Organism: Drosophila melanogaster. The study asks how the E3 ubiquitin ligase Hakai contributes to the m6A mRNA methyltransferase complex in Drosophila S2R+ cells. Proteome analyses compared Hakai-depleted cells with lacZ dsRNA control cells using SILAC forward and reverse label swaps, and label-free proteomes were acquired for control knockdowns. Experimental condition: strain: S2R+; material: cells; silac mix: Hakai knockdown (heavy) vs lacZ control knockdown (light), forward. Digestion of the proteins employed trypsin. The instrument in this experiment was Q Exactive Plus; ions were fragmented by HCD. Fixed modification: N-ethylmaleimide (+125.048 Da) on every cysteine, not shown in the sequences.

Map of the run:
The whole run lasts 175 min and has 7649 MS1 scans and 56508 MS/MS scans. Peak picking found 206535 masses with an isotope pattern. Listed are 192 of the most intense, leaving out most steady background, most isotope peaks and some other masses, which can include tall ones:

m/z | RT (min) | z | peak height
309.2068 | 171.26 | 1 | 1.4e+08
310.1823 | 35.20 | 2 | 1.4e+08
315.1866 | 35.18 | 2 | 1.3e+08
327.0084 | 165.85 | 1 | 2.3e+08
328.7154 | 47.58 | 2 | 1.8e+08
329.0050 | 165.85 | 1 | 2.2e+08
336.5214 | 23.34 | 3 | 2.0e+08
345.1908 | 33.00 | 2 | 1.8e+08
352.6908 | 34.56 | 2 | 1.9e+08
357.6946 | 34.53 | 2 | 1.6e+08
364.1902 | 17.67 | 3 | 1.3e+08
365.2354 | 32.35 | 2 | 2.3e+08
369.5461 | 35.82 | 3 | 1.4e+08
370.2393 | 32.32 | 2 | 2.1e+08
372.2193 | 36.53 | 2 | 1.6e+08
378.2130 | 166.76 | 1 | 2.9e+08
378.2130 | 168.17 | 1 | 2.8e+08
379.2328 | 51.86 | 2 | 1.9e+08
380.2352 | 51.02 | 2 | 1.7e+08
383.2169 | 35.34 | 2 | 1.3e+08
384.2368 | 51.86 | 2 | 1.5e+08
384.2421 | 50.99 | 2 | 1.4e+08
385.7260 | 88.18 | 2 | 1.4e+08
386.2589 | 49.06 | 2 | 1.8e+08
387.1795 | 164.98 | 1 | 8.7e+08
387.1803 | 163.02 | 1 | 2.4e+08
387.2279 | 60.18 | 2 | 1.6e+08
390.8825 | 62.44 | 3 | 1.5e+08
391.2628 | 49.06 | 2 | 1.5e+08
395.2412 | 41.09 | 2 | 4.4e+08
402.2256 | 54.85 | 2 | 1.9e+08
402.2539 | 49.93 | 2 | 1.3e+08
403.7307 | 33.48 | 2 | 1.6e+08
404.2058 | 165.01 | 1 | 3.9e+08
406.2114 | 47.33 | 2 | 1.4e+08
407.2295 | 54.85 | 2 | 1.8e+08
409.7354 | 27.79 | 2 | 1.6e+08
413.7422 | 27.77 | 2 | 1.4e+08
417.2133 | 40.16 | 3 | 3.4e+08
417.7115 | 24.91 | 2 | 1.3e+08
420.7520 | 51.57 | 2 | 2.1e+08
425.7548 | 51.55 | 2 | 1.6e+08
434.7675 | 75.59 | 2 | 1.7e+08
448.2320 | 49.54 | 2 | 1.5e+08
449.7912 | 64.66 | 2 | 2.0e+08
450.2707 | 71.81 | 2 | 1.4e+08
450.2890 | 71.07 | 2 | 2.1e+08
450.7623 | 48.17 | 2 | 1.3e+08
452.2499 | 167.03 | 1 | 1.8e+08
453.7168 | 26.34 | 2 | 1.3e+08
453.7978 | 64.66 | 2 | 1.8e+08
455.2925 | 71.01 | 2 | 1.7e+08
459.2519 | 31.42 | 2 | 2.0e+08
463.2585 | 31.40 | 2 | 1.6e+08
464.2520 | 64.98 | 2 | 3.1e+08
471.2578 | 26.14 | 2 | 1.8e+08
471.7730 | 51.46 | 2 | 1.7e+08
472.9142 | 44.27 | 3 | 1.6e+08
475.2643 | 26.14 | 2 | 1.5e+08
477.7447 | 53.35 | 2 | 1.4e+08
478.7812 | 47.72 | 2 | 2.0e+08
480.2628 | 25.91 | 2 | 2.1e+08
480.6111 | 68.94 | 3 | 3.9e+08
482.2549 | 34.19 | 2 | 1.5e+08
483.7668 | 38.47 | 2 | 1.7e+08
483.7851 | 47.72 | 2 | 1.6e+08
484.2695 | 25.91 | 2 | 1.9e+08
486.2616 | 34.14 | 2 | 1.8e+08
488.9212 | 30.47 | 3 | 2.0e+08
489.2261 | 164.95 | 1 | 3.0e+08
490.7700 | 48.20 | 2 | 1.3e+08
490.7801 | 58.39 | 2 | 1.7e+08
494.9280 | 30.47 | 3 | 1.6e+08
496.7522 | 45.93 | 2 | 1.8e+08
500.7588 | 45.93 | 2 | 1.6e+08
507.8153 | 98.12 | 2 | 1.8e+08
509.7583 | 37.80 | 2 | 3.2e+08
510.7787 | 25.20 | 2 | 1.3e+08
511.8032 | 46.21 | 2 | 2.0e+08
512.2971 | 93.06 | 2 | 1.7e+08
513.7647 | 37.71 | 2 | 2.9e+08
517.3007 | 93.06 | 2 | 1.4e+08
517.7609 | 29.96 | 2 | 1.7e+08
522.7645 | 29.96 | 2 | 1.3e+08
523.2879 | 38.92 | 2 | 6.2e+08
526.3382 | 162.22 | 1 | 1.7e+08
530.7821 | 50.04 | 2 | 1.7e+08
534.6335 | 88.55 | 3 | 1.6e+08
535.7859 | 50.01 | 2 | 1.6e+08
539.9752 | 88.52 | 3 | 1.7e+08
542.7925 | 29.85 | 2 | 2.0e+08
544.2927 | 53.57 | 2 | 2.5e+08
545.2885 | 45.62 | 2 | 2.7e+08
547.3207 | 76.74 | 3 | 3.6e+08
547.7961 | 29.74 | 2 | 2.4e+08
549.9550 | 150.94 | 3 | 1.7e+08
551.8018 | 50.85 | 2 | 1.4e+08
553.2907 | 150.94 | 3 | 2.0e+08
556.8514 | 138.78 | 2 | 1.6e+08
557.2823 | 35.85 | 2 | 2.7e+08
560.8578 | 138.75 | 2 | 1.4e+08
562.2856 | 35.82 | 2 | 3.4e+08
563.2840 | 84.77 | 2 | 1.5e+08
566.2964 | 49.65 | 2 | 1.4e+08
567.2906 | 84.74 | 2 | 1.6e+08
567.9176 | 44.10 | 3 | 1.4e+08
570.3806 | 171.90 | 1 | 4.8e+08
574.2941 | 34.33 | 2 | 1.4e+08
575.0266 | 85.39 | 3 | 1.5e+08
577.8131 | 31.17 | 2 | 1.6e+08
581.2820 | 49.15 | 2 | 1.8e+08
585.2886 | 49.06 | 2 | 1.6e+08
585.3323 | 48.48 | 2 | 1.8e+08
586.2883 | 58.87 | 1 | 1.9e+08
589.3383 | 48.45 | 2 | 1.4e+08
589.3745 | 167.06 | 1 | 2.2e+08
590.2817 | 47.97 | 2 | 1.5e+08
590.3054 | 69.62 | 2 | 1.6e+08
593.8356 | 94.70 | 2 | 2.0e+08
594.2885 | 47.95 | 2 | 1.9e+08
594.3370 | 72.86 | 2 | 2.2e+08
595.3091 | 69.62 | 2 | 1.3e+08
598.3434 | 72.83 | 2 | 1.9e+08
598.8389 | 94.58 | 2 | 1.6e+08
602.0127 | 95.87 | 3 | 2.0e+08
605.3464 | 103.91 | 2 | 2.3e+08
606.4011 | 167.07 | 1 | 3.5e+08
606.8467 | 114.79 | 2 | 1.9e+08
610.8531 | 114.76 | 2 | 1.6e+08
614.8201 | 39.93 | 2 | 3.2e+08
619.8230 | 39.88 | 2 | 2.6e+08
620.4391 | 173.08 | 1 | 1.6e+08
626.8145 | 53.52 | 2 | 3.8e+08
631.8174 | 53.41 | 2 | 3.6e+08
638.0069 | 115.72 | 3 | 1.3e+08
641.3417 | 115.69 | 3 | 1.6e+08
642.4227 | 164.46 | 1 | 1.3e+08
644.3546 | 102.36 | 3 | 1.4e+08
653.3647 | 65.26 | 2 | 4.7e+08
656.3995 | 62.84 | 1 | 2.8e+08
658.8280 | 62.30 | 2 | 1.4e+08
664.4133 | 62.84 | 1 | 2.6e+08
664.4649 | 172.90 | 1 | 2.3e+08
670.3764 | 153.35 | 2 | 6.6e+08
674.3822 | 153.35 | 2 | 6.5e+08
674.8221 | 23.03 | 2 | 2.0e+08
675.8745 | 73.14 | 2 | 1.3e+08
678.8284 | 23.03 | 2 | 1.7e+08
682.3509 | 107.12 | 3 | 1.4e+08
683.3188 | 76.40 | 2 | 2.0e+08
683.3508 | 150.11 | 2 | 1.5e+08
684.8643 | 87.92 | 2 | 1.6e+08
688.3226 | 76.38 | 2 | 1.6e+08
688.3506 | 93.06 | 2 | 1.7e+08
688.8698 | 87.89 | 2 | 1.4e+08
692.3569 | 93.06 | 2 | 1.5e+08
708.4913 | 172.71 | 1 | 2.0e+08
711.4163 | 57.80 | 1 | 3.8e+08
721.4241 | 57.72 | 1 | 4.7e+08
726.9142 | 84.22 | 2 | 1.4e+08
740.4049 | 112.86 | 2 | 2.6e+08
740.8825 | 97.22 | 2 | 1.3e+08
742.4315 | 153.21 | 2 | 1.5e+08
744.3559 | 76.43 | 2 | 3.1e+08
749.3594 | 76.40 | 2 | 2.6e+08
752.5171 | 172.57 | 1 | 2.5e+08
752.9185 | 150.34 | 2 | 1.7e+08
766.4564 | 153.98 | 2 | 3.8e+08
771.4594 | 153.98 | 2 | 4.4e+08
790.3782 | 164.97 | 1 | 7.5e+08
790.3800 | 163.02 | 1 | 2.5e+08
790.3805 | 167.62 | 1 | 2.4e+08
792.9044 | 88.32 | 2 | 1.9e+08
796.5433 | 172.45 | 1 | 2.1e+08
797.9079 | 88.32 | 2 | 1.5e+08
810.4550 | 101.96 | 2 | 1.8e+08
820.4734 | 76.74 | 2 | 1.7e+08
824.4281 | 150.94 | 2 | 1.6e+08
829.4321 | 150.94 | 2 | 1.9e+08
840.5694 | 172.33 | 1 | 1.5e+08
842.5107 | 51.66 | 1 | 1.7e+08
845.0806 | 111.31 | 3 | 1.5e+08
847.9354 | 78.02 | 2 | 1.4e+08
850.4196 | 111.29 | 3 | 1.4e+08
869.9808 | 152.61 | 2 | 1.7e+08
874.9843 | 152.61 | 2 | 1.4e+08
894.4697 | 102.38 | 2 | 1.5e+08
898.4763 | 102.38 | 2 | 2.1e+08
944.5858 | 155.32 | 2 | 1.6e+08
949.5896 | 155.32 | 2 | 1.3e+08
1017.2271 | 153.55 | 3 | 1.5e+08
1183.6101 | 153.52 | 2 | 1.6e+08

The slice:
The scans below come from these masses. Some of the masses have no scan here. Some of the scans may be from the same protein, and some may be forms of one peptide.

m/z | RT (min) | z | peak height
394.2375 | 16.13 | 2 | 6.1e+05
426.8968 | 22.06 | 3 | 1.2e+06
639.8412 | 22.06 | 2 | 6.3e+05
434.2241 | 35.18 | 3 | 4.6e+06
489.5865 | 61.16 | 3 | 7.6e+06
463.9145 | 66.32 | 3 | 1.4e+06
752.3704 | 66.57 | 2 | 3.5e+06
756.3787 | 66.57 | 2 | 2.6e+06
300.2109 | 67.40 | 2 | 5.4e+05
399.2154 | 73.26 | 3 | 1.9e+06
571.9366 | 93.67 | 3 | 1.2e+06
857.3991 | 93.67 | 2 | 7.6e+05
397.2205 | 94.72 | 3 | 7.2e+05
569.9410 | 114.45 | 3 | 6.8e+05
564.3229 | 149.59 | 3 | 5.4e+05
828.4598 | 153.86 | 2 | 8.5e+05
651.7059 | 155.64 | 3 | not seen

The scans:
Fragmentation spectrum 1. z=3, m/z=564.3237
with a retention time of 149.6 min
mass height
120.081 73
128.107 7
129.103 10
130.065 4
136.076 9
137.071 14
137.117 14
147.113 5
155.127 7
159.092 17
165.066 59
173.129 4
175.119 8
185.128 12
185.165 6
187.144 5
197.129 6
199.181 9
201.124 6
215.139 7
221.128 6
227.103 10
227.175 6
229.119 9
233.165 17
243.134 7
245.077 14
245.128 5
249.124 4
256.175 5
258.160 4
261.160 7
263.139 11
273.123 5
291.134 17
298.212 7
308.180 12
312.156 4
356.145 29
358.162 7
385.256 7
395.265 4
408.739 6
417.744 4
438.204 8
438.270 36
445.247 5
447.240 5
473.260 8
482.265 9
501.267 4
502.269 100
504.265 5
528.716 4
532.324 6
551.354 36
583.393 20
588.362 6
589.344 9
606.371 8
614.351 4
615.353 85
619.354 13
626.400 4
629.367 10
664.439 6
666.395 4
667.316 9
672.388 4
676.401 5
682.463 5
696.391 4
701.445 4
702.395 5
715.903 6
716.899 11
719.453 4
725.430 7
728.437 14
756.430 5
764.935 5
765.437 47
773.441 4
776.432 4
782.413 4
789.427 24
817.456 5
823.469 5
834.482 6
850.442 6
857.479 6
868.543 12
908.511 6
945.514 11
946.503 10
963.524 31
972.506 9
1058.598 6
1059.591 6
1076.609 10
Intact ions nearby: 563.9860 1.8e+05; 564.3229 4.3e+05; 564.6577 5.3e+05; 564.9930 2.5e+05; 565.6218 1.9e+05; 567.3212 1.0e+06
Annotation: 185.128 = y1 +R[Label:13C(6)15N(4)] | 298.212 = y2 +L | 445.247 = y3 +M[Oxidation] | 502.269 = y4 +G | 615.353 = y5 +L | 308.180 = y5 2+ | 728.437 = y6 +I | 857.479 = y7 +E | 972.506 = y8 +D | 606.371 = b5 | 719.453 = b6 +I | 834.482 = b7 +D | 417.744 = b7 2+ | 963.524 = b8 +E | 482.265 = b8 2+ | 1076.609 = b9 +I | 438.270 = y4-CH4SO | 551.354 = y5-CH4SO | 664.439 = y6-CH4SO | 908.511 = y8-CH4SO | 773.441 = y13-NH3 2+ | 588.362 = b5-H2O | 589.344 = b5-NH3 | 701.445 = b6-H2O | 817.456 = b7-NH3 | 408.739 = b7-H2O 2+ | 945.514 = b8-H2O | 946.503 = b8-NH3 | 473.260 = b8-H2O 2+ | 1058.598 = b9-H2O | 1059.591 = b9-NH3 | 358.162 = int IDE
What it could be:
1. QK[Label:13C(6)15N(2)]LEVIDEILGM[Oxidation]LR[Label:13C(6)15N(4)] | confident, 99%
Protein: FI05267p (Dmel\CG4822, Q9VPJ7)

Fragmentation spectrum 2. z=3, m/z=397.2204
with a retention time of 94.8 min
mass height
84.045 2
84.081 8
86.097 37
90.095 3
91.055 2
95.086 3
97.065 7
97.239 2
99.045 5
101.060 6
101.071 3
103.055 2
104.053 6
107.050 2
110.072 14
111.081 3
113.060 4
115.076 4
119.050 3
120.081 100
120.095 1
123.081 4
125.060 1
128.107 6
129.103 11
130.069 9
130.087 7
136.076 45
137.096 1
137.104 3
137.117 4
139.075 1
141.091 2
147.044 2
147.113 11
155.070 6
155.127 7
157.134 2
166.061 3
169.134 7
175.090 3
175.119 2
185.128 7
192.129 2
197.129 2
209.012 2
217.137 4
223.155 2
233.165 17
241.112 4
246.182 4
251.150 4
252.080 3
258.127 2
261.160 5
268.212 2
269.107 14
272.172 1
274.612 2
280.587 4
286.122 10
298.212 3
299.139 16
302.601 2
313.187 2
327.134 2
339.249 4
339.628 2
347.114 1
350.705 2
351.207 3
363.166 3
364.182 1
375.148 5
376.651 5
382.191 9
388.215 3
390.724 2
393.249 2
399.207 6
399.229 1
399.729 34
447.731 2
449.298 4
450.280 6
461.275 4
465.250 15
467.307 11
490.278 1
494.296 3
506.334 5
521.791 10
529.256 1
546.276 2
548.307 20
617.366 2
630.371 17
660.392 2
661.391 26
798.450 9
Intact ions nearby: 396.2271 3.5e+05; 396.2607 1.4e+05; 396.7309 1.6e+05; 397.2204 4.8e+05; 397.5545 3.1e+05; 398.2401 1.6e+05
Annotation: 185.128 = y1 +R[Label:13C(6)15N(4)] | 298.212 = y2 +L | 461.275 = y3 +Y | 548.307 = y4 +S | 661.391 = y5 +L | 798.450 = y6 +H | 399.729 = y6 2+ | 465.250 = y7 2+ +M | 521.791 = y8 2+ +L | 261.160 = b2 +FL | 529.256 = b4 +MH | 390.724 = y6-H2O 2+ | 233.165 = a2 | 223.155 = int HL-CO | 241.112 = int MH-CO | 251.150 = int HL | 269.107 = int MH | 382.191 = int LMH | 86.097 = immonium L/I | 104.053 = immonium M | 110.072 = immonium H | 120.081 = immonium F | 136.076 = immonium Y
What it could be:
1. FLMHLSYLR[Label:13C(6)15N(4)] | confident, 99%
Protein: FI05267p (Dmel\CG4822, Q9VPJ7)

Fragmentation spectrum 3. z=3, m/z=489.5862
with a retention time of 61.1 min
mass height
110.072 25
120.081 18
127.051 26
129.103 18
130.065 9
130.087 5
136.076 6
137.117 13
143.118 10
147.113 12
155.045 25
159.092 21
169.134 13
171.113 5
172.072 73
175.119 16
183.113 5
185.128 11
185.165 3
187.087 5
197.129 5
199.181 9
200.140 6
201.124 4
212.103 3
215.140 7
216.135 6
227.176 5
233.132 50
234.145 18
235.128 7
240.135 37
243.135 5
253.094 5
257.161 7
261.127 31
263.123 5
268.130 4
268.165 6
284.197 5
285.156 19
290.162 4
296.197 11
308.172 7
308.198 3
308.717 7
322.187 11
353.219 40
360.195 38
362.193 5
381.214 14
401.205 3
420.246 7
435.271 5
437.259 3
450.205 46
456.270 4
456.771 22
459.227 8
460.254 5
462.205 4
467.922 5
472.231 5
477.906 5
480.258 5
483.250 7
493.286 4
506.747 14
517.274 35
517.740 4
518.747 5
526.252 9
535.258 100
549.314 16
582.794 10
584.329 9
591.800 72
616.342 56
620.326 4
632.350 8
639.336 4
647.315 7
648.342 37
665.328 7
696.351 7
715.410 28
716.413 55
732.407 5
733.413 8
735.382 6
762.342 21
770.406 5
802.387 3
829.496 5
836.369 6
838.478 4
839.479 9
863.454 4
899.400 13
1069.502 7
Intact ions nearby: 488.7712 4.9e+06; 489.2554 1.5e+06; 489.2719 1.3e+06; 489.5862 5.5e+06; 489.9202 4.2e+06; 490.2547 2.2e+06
Annotation: 147.113 = y1 +K | 234.145 = y2 +S | 381.214 = y3 +F | 647.315 = y5 +EH | 762.342 = y6 +D | 899.400 = y7 +H | 450.205 = y7 2+ | 506.747 = y8 2+ +L | 1069.502 = y9 +G | 535.258 = y9 2+ | 591.800 = y10 2+ +L | 648.342 = y11 2+ +L | 172.072 = b2 +GN | 285.156 = b3 +L | 129.103 = y1-H2O | 130.087 = y1-NH3 | 216.135 = y2-H2O | 526.252 = y9-H2O 2+ | 582.794 = y10-H2O 2+ | 639.336 = y11-H2O 2+ | 696.351 = y12-H2O 2+ | 155.045 = b2-NH3 | 268.130 = b3-NH3 | 257.161 = a3 | 143.118 = int LG-CO | 171.113 = int LG | 199.181 = int LL-CO | 227.176 = int LL | 253.094 = int HD | 284.197 = int LLG | 308.172 = int GLH | 110.072 = immonium H | 120.081 = immonium F
What it could be:
1. GNLLGLHDEHFSK | confident, 99%
Protein: RE07536p (CG7800, Q5U162)

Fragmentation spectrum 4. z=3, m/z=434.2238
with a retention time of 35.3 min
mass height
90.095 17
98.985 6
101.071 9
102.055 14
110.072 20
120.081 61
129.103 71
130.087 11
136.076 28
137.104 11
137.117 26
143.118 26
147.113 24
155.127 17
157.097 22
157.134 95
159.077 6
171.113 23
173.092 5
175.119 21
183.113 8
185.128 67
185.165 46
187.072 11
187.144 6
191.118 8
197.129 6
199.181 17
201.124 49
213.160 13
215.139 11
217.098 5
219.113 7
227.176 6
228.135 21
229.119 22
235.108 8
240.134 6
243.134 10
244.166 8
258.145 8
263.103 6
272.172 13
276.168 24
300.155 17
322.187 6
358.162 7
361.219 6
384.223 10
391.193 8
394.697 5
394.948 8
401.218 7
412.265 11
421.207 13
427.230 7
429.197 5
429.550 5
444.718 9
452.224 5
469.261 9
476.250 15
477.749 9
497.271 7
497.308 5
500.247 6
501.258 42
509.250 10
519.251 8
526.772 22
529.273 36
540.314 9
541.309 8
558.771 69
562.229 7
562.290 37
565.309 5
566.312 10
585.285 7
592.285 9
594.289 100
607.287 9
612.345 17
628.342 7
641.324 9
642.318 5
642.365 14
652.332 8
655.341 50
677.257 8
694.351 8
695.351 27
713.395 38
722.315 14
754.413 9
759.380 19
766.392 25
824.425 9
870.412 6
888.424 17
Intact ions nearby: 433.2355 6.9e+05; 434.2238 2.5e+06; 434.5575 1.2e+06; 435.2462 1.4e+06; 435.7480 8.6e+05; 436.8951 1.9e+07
Annotation: no ion series assigned
What it could be: no confident match

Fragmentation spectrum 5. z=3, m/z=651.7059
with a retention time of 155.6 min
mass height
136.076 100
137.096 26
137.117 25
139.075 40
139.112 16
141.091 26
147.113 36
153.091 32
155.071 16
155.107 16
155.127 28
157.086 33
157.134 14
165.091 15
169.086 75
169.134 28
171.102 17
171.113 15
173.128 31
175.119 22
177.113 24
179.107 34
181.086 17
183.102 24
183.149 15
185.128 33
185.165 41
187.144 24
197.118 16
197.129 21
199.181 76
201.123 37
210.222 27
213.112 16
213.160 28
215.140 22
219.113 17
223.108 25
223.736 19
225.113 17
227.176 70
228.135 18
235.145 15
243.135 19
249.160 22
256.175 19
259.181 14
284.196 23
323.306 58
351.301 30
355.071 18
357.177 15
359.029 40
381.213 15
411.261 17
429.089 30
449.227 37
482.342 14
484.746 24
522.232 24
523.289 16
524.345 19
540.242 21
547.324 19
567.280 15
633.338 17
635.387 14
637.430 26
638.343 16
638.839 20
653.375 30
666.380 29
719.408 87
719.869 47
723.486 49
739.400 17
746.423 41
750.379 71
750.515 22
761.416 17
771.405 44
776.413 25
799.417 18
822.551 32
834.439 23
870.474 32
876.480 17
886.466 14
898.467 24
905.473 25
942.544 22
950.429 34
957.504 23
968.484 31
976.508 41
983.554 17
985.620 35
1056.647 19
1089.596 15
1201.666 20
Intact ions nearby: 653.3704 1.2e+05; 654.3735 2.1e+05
Annotation: 155.127 = y1 +K[Label:13C(6)15N(2)] | 256.175 = y2 +T | 482.342 = y4 +LL | 723.486 = y6 +IQ | 822.551 = y7 +V | 985.620 = y8 +Y | 1056.647 = y9 +A | 540.242 = b5 | 750.379 = b7 +PI | 449.227 = b8 2+ +F | 968.484 = b9 +A | 484.746 = b9 2+ | 137.117 = y1-H2O | 522.232 = b5-H2O | 136.076 = immonium Y
What it could be:
1. HSEVSPIFAYVIQLLTK[Label:13C(6)15N(2)] | confident, 99%
Protein: FI05267p (Dmel\CG4822, Q9VPJ7)

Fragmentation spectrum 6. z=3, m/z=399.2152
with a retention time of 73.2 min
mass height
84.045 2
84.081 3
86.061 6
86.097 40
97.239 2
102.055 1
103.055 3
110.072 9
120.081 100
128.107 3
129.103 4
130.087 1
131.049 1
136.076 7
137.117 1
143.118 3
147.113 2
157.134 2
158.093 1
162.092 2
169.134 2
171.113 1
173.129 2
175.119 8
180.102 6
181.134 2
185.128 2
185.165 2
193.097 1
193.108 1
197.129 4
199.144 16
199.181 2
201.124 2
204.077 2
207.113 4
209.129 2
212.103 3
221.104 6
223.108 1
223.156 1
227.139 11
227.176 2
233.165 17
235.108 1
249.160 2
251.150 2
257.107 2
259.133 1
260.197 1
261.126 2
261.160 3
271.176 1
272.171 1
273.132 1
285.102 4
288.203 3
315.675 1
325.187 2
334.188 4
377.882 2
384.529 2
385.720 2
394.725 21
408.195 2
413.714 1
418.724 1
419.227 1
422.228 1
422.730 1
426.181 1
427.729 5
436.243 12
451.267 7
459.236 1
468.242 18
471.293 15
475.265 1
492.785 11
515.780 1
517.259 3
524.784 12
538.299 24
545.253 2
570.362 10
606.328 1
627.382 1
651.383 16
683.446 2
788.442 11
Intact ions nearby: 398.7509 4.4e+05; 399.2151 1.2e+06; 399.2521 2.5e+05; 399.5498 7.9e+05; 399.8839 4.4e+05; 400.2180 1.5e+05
Against scan 2, this peptide measures about 5.98 Da heavier. Recurring here: scan 2's b2. Moved by the same mass, divided by the ion's charge: scan 2's y7 2+ to 468.242, y8 2+ to 524.784.
Annotation: 175.119 = y1 +R | 288.203 = y2 +L | 451.267 = y3 +Y | 538.299 = y4 +S | 651.383 = y5 +L | 788.442 = y6 +H | 394.725 = y6 2+ | 468.242 = y7 2+ +M[Oxidation] | 524.784 = y8 2+ +L | 261.160 = b2 +FL | 408.195 = b3 +M[Oxidation] | 545.253 = b4 +H | 273.132 = b4 2+ | 158.093 = y1-NH3 | 271.176 = y2-NH3 | 385.720 = y6-H2O 2+ | 436.243 = y7-CH4SO 2+ | 459.236 = y7-H2O 2+ | 492.785 = y8-CH4SO 2+ | 515.780 = y8-H2O 2+ | 233.165 = a2 | 517.259 = a4 | 377.882 = prec-CH4SO 3+ | 173.129 = int LS-CO | 201.124 = int LS | 223.156 = int HL-CO | 251.150 = int HL | 257.107 = int M[Oxidation]H-CO | 261.126 = int LM[Oxidation] | 285.102 = int M[Oxidation]H | 86.097 = immonium L/I | 110.072 = immonium H | 120.081 = immonium F | 136.076 = immonium Y
What it could be:
1. FLM[Oxidation]HLSYLR | confident, 99%
Protein: FI05267p (Dmel\CG4822, Q9VPJ7)

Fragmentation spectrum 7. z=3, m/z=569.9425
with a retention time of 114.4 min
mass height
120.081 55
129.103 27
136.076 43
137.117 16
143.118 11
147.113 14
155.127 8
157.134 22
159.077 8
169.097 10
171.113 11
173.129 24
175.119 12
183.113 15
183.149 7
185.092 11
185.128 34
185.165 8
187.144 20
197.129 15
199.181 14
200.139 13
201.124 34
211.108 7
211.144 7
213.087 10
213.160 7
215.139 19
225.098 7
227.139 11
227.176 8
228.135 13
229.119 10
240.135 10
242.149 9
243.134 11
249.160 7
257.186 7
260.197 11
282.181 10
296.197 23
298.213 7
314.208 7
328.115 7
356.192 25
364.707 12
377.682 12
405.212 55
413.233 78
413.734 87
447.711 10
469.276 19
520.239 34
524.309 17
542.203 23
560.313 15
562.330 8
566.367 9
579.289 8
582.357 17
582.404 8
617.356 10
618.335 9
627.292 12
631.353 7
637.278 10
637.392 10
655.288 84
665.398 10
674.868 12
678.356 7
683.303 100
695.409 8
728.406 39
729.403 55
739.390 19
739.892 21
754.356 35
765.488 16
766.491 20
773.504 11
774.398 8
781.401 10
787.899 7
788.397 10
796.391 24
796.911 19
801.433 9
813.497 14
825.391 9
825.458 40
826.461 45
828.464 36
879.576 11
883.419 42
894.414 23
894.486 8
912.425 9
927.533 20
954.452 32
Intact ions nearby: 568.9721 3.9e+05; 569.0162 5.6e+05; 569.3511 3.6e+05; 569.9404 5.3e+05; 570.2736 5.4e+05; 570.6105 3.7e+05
Annotation: 185.128 = y1 +R[Label:13C(6)15N(4)] | 242.149 = y2 +G | 405.212 = y3 +Y | 520.239 = y4 +D | 683.303 = y5 +Y | 796.391 = y6 +L | 883.419 = y7 +S | 954.452 = y8 +A | 225.098 = b2 +HS | 542.203 = b5 +MEG | 655.288 = b6 +L | 754.356 = b7 +V | 377.682 = b7 2+ | 825.391 = b8 +A | 912.425 = b9 +S | 637.278 = b6-H2O | 894.414 = b9-H2O | 447.711 = b9-H2O 2+ | 627.292 = a6 | 136.076 = immonium Y
What it could be:
1. HSMEGLVASLYDYGR[Label:13C(6)15N(4)] | confident, 99%
Protein: FI05267p (Dmel\CG4822, Q9VPJ7)

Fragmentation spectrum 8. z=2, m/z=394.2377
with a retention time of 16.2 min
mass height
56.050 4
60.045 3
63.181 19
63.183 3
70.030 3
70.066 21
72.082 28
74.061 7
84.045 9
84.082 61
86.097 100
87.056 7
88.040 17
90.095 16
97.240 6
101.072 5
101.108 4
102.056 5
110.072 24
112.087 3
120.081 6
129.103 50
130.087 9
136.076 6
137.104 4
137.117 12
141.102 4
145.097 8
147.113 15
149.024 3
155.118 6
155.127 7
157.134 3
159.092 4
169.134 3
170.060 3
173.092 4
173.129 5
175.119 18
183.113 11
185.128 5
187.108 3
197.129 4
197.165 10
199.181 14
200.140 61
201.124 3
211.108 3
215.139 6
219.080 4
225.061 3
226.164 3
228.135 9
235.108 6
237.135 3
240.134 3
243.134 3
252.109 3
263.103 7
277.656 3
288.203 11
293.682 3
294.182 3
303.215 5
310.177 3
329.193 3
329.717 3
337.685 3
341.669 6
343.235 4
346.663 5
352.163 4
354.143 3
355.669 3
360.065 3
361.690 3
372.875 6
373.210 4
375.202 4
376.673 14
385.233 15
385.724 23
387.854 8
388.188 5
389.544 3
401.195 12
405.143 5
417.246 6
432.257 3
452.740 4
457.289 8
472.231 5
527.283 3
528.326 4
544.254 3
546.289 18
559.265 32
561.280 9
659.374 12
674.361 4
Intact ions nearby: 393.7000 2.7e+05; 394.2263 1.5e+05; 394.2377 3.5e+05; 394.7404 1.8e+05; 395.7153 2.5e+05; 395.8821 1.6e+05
Annotation: 147.113 = y1 +K | 417.246 = y4 +NGV | 546.289 = y5 +E | 659.374 = y6 +L | 129.103 = y1-H2O | 130.087 = y1-NH3 | 101.108 = a1 | 343.235 = a3 | 385.233 = prec-H2O 2+ | 385.724 = prec-NH3 2+ | 72.082 = immonium V | 84.045 = immonium E-H2O | 84.082 = immonium K-NH3 | 86.097 = immonium L/I | 87.056 = immonium N | 102.056 = immonium E
What it could be:
1. KLENGVK | tentative, 60%
Protein: Probable 2-oxoadipate dehydrogenase complex component E1 homolog (Oadh, Q9VA02), if the peptide is right

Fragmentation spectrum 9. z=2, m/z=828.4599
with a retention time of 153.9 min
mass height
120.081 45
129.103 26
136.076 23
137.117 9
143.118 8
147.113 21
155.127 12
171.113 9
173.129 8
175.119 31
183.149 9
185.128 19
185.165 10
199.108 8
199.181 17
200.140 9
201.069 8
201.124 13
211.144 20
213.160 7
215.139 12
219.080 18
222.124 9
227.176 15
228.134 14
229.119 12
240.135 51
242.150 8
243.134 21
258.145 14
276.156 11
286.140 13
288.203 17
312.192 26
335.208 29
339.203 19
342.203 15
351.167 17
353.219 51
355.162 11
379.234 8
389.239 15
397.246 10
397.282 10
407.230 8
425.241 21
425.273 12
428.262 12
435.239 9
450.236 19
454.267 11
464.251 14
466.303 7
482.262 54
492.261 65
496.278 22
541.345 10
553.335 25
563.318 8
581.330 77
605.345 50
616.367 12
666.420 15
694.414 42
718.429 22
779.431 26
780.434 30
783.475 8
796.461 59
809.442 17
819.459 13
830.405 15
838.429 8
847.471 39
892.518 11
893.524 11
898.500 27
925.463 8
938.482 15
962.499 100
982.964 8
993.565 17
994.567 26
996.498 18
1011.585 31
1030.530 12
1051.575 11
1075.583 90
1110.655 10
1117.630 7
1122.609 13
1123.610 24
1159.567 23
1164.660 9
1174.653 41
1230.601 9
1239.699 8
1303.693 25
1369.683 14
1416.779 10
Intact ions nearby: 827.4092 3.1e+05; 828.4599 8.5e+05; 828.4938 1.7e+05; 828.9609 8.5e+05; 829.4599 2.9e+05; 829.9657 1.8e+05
Annotation: 175.119 = y1 +R | 288.203 = y2 +L | 435.239 = y3 +M[Oxidation] | 492.261 = y4 +G | 605.345 = y5 +L | 718.429 = y6 +I | 847.471 = y7 +E | 962.499 = y8 +D | 1075.583 = y9 +I | 1174.653 = y10 +V | 1303.693 = y11 +E | 1416.779 = y12 +L | 240.135 = b2 +[Gln->pyro-Glu]-QK | 353.219 = b3 +L | 482.262 = b4 +E | 581.330 = b5 +V | 694.414 = b6 +I | 809.442 = b7 +D | 938.482 = b8 +E | 1051.575 = b9 +I | 1164.660 = b10 +L | 428.262 = y4-CH4SO | 541.345 = y5-CH4SO | 783.475 = y7-CH4SO | 898.500 = y8-CH4SO | 1011.585 = y9-CH4SO | 1110.655 = y10-CH4SO | 1239.699 = y11-CH4SO | 222.124 = b2-H2O | 335.208 = b3-H2O | 464.251 = b4-H2O | 563.318 = b5-H2O | 454.267 = a4 | 553.335 = a5 | 666.420 = a6 | 796.461 = prec-CH4SO 2+ | 143.118 = int LG-CO | 171.113 = int LG | 185.165 = int VI-CO | 199.181 = int IL-CO | 201.124 = int EV-CO | 213.160 = int VI | 215.139 = int LE-CO | 227.176 = int IL | 229.119 = int EV | 243.134 = int LE | 342.203 = int LEV
What it could be:
1. [Gln->pyro-Glu]-QKLEVIDEILGM[Oxidation]LR | confident, 99%
Protein: FI05267p (Dmel\CG4822, Q9VPJ7)

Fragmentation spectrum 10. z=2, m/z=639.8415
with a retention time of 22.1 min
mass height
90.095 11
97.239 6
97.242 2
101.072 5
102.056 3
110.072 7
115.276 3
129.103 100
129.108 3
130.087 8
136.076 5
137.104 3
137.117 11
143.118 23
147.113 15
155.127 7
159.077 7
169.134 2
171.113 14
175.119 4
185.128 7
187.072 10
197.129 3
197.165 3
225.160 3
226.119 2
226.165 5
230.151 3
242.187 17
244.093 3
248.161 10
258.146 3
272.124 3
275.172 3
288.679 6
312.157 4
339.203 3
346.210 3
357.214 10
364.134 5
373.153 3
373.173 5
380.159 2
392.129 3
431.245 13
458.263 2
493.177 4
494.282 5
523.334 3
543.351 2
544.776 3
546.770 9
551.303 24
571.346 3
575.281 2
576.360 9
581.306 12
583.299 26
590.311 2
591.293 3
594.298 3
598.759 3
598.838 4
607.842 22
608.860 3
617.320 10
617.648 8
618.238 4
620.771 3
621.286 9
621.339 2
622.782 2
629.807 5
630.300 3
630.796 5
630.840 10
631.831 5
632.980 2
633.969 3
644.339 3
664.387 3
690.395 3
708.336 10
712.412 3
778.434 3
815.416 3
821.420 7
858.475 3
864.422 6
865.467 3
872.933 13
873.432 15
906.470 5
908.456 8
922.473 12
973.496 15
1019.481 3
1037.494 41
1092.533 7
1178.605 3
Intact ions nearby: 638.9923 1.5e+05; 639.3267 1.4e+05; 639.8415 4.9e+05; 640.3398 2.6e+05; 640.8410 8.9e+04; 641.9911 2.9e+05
Annotation: 147.113 = y1 +K | 275.172 = y2 +Q | 346.210 = y3 +A | 594.298 = y5 +TM[Oxidation] | 708.336 = y6 +N | 821.420 = y7 +L | 922.473 = y8 +T | 1037.494 = y9 +D | 583.299 = y10 2+ +K | 242.187 = b2 +LK | 357.214 = b3 +D | 458.263 = b4 +T | 571.346 = b5 +L | 129.103 = y1-H2O | 130.087 = y1-NH3 | 258.146 = y2-NH3 | 644.339 = y6-CH4SO | 858.475 = y8-CH4SO | 973.496 = y9-CH4SO | 1019.481 = y9-H2O | 551.303 = y10-CH4SO 2+ | 225.160 = b2-NH3 | 339.203 = b3-H2O | 543.351 = a5 | 607.842 = prec-CH4SO 2+ | 630.840 = prec-H2O 2+ | 101.072 = immonium Q
What it could be:
1. LKDTLNTM[Oxidation]AQK | confident, 99%
Protein: FI05267p (Dmel\CG4822, Q9VPJ7)

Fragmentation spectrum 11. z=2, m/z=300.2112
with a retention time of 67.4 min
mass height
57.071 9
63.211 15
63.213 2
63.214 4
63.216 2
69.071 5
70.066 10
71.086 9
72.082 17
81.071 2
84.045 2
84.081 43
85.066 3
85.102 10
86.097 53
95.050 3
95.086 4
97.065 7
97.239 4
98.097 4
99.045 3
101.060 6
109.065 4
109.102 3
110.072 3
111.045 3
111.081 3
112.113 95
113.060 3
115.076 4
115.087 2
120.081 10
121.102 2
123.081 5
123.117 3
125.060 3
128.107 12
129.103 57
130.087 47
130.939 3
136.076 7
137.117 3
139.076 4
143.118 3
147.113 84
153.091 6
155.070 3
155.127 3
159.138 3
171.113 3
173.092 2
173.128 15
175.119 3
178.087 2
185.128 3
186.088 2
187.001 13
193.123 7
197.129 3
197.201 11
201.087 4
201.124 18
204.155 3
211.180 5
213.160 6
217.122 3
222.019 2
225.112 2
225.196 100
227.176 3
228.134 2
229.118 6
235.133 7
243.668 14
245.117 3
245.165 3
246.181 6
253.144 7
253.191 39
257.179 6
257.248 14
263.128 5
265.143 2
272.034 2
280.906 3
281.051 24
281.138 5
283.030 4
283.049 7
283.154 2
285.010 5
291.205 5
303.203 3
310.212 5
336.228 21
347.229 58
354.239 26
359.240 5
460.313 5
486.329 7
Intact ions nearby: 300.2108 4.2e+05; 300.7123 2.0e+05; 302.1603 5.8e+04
Annotation: no ion series assigned
What it could be: not identified

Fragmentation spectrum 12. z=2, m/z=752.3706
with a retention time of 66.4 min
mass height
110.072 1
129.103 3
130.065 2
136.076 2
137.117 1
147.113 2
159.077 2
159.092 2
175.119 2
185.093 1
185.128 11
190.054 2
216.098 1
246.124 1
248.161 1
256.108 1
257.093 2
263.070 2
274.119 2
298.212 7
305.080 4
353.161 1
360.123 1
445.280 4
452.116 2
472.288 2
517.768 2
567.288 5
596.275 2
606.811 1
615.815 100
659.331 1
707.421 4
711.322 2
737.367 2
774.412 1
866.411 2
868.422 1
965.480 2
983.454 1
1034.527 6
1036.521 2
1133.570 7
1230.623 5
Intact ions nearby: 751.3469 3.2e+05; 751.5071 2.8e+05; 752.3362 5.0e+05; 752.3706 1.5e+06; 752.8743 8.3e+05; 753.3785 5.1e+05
Annotation: 147.113 = y1 +K | 248.161 = y2 +T | 737.367 = y7 | 866.411 = y8 +E | 965.480 = y9 +V | 1036.521 = y10 +A | 1133.570 = y11 +P | 567.288 = y11 2+ | 1230.623 = y12 +P | 615.815 = y12 2+ | 659.331 = y13 2+ +S | 274.119 = b2 +WS | 129.103 = y1-H2O | 606.811 = y12-H2O 2+ | 256.108 = b2-H2O | 353.161 = b3-H2O | 246.124 = a2 | 185.093 = int SP | 159.092 = immonium W
What it could be:
1. WSPPAVEGETTTTK | confident, 99%
Protein: FI05267p (Dmel\CG4822, Q9VPJ7)

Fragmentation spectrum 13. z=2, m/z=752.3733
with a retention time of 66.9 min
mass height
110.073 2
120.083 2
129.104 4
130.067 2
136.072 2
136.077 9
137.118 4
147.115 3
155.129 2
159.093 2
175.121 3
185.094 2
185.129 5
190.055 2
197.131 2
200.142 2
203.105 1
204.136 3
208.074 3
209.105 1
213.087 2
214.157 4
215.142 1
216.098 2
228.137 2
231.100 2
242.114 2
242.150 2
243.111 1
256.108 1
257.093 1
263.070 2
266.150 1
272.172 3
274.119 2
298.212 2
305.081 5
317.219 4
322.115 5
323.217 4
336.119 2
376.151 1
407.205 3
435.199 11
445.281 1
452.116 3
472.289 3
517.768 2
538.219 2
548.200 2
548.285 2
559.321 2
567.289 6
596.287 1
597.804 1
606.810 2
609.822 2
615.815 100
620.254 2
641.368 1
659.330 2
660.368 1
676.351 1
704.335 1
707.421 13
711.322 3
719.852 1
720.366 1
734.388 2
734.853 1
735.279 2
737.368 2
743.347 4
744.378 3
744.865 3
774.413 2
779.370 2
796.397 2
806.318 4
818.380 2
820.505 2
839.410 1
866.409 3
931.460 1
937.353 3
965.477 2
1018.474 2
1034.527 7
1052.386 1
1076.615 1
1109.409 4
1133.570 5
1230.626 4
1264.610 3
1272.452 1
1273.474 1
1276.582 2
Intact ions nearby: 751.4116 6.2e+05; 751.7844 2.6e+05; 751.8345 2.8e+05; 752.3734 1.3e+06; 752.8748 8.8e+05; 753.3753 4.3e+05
Same precursor as scan 12 and at about the same time. Shared peaks include scan 12's y7, y8, y9, y11, y11 2+, y12, y12 2+ and y13 2+.
Annotation: 147.115 = y1 +K | 737.368 = y7 | 866.409 = y8 +E | 965.477 = y9 +V | 1133.570 = y11 +PA | 567.289 = y11 2+ | 1230.626 = y12 +P | 615.815 = y12 2+ | 659.330 = y13 2+ +S | 274.119 = b2 +WS | 129.104 = y1-H2O | 606.810 = y12-H2O 2+ | 256.108 = b2-H2O | 266.150 = int PPA | 159.093 = immonium W
What it could be:
1. WSPPAVEGETTTTK | confident, 99%
Protein: FI05267p (Dmel\CG4822, Q9VPJ7)

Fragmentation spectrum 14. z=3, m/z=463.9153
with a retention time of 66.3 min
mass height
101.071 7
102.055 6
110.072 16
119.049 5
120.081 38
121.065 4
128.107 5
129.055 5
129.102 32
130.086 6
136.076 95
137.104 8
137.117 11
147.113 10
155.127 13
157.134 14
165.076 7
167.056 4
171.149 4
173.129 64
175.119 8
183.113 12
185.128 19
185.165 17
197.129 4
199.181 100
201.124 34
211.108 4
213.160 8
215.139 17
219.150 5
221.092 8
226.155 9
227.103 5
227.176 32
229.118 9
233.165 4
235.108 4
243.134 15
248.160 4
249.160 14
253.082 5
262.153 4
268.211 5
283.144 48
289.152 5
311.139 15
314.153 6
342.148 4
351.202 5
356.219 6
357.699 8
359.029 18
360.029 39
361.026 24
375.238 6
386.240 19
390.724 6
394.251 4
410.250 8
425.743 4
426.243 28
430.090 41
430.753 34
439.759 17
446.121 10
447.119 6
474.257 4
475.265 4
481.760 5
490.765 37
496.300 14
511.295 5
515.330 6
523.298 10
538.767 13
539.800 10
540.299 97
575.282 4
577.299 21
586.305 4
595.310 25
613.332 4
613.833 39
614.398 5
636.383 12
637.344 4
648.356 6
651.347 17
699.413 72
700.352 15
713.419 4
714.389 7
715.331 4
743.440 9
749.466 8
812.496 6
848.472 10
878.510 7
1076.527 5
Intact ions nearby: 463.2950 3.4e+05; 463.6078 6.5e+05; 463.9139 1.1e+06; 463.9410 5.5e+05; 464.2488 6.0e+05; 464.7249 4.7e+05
Annotation: 155.127 = y1 +K[Label:13C(6)15N(2)] | 410.250 = y4 +PSA | 511.295 = y5 +T | 648.356 = y6 +H | 848.472 = y8 +SI | 1076.527 = y9 +C | 538.767 = y9 2+ | 595.310 = y10 2+ +I | 201.124 = b2 +TV | 137.117 = y1-H2O | 586.305 = y10-H2O 2+ | 183.113 = b2-H2O | 173.129 = a2 | 110.072 = immonium H
What it could be:
1. TVICSIHTPSAK[Label:13C(6)15N(2)] | fairly confident, 85%
Protein: FI05267p (Dmel\CG4822, Q9VPJ7)

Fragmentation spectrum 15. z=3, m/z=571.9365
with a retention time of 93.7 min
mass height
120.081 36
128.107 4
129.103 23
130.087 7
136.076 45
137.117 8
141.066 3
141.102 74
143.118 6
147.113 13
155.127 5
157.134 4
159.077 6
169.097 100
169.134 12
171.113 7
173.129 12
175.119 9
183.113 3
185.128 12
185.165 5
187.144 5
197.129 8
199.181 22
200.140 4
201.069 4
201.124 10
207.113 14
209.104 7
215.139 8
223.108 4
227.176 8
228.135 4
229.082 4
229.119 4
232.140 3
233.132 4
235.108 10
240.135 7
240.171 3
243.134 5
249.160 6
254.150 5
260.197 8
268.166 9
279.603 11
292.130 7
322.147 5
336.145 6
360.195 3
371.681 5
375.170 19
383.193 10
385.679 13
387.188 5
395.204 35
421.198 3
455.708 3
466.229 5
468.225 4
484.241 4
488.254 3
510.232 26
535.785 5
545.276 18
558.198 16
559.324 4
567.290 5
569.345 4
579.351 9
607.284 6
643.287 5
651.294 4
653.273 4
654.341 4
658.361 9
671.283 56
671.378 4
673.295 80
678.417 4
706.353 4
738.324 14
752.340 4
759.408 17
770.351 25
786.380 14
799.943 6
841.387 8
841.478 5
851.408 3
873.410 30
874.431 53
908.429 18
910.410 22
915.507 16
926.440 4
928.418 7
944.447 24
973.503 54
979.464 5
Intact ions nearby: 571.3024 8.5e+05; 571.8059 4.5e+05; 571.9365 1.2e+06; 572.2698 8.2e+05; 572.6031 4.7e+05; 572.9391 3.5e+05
Annotation: 175.119 = y1 +R | 232.140 = y2 +G | 395.204 = y3 +Y | 510.232 = y4 +D | 673.295 = y5 +Y | 786.380 = y6 +L | 873.410 = y7 +S | 944.447 = y8 +A | 558.198 = b5 | 279.603 = b5 2+ | 671.283 = b6 +L | 336.145 = b6 2+ | 770.351 = b7 +V | 385.679 = b7 2+ | 841.387 = b8 +A | 421.198 = b8 2+ | 928.418 = b9 +S | 926.440 = y8-H2O | 607.284 = b6-CH4SO | 653.273 = b6-H2O | 706.353 = b7-CH4SO | 752.340 = b7-H2O | 910.410 = b9-H2O | 455.708 = b9-H2O 2+ | 651.294 = b12-H2O 2+ | 643.287 = a6 | 136.076 = immonium Y
What it could be:
1. HSM[Oxidation]EGLVASLYDYGR | confident, 99%
Protein: FI05267p (Dmel\CG4822, Q9VPJ7)
Likely interfering peptide: YAGLSTCFR/2 at m/z 571.77, with 235.108 = b2 | 292.130 = b3 | 738.324 = y5 | 851.408 = y6 | 908.429 = y7 | 979.464 = y8

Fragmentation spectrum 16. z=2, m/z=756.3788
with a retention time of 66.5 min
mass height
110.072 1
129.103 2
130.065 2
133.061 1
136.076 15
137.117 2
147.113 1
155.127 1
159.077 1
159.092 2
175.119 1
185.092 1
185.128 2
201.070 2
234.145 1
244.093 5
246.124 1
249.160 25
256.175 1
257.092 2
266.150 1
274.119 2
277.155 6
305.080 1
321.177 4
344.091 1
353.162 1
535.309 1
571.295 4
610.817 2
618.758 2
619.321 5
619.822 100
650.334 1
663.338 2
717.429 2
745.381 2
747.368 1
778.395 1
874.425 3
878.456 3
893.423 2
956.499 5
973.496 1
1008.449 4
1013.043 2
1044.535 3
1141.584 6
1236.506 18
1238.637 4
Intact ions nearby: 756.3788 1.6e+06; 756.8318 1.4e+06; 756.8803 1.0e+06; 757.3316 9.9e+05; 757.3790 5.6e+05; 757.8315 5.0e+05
Compared with scan 13, the neutral mass is about 8.01 Da heavier. Shared peaks include scan 13's b2. Shifted by that mass: scan 13's y1 to 155.127, y7 to 745.381, y8 to 874.425, y9 to 973.496, y11 to 1141.584.
Annotation: 155.127 = y1 +K[Label:13C(6)15N(2)] | 256.175 = y2 +T | 745.381 = y7 | 874.425 = y8 +E | 973.496 = y9 +V | 1044.535 = y10 +A | 1141.584 = y11 +P | 571.295 = y11 2+ | 1238.637 = y12 +P | 619.822 = y12 2+ | 663.338 = y13 2+ +S | 274.119 = b2 +WS | 137.117 = y1-H2O | 610.817 = y12-H2O 2+ | 353.162 = b3-H2O | 246.124 = a2 | 747.368 = prec-H2O 2+ | 185.092 = int SP | 266.150 = int PPA | 159.092 = immonium W
What it could be:
1. WSPPAVEGETTTTK[Label:13C(6)15N(2)] | confident, 99%
Protein: FI05267p (Dmel\CG4822, Q9VPJ7)

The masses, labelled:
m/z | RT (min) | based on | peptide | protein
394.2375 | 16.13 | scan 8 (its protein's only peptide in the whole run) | KLENGVK (uncertain) | Oadh, if the peptide is right (rests on one peptide)
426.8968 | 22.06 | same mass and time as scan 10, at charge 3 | LKDTLNTM[Oxidation]AQK | FI05267p (Q9VPJ7)
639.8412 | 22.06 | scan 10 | LKDTLNTM[Oxidation]AQK | FI05267p (Q9VPJ7)
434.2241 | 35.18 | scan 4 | no label | -
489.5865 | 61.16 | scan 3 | GNLLGLHDEHFSK | RE07536p (Q5U162)
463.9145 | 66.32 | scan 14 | TVICSIHTPSAK[Label:13C(6)15N(2)] | FI05267p (Q9VPJ7)
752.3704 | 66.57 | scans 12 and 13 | WSPPAVEGETTTTK | FI05267p (Q9VPJ7)
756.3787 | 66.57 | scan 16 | WSPPAVEGETTTTK[Label:13C(6)15N(2)] | FI05267p (Q9VPJ7)
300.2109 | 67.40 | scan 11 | no label | -
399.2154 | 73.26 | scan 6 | FLM[Oxidation]HLSYLR | FI05267p (Q9VPJ7)
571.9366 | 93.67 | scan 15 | HSM[Oxidation]EGLVASLYDYGR | FI05267p (Q9VPJ7)
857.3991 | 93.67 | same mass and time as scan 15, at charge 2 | HSM[Oxidation]EGLVASLYDYGR | FI05267p (Q9VPJ7)
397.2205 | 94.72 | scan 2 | FLMHLSYLR[Label:13C(6)15N(4)] | FI05267p (Q9VPJ7)
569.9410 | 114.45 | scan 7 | HSMEGLVASLYDYGR[Label:13C(6)15N(4)] | FI05267p (Q9VPJ7)
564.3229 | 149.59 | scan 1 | QK[Label:13C(6)15N(2)]LEVIDEILGM[Oxidation]LR[Label:13C(6)15N(4)] | FI05267p (Q9VPJ7)
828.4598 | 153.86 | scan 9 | [Gln->pyro-Glu]-QKLEVIDEILGM[Oxidation]LR | FI05267p (Q9VPJ7)
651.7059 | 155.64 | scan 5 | HSEVSPIFAYVIQLLTK[Label:13C(6)15N(2)] | FI05267p (Q9VPJ7)

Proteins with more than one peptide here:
- Scans 1, 2, 5, 6, 7, 9, 10, 12, 13, 14, 15 and 16: 7 peptides of FI05267p (Dmel\CG4822, Q9VPJ7). These scans cover residues 169-193, 245-256, 330-343, 570-593 and 652-668 of its 677 residues.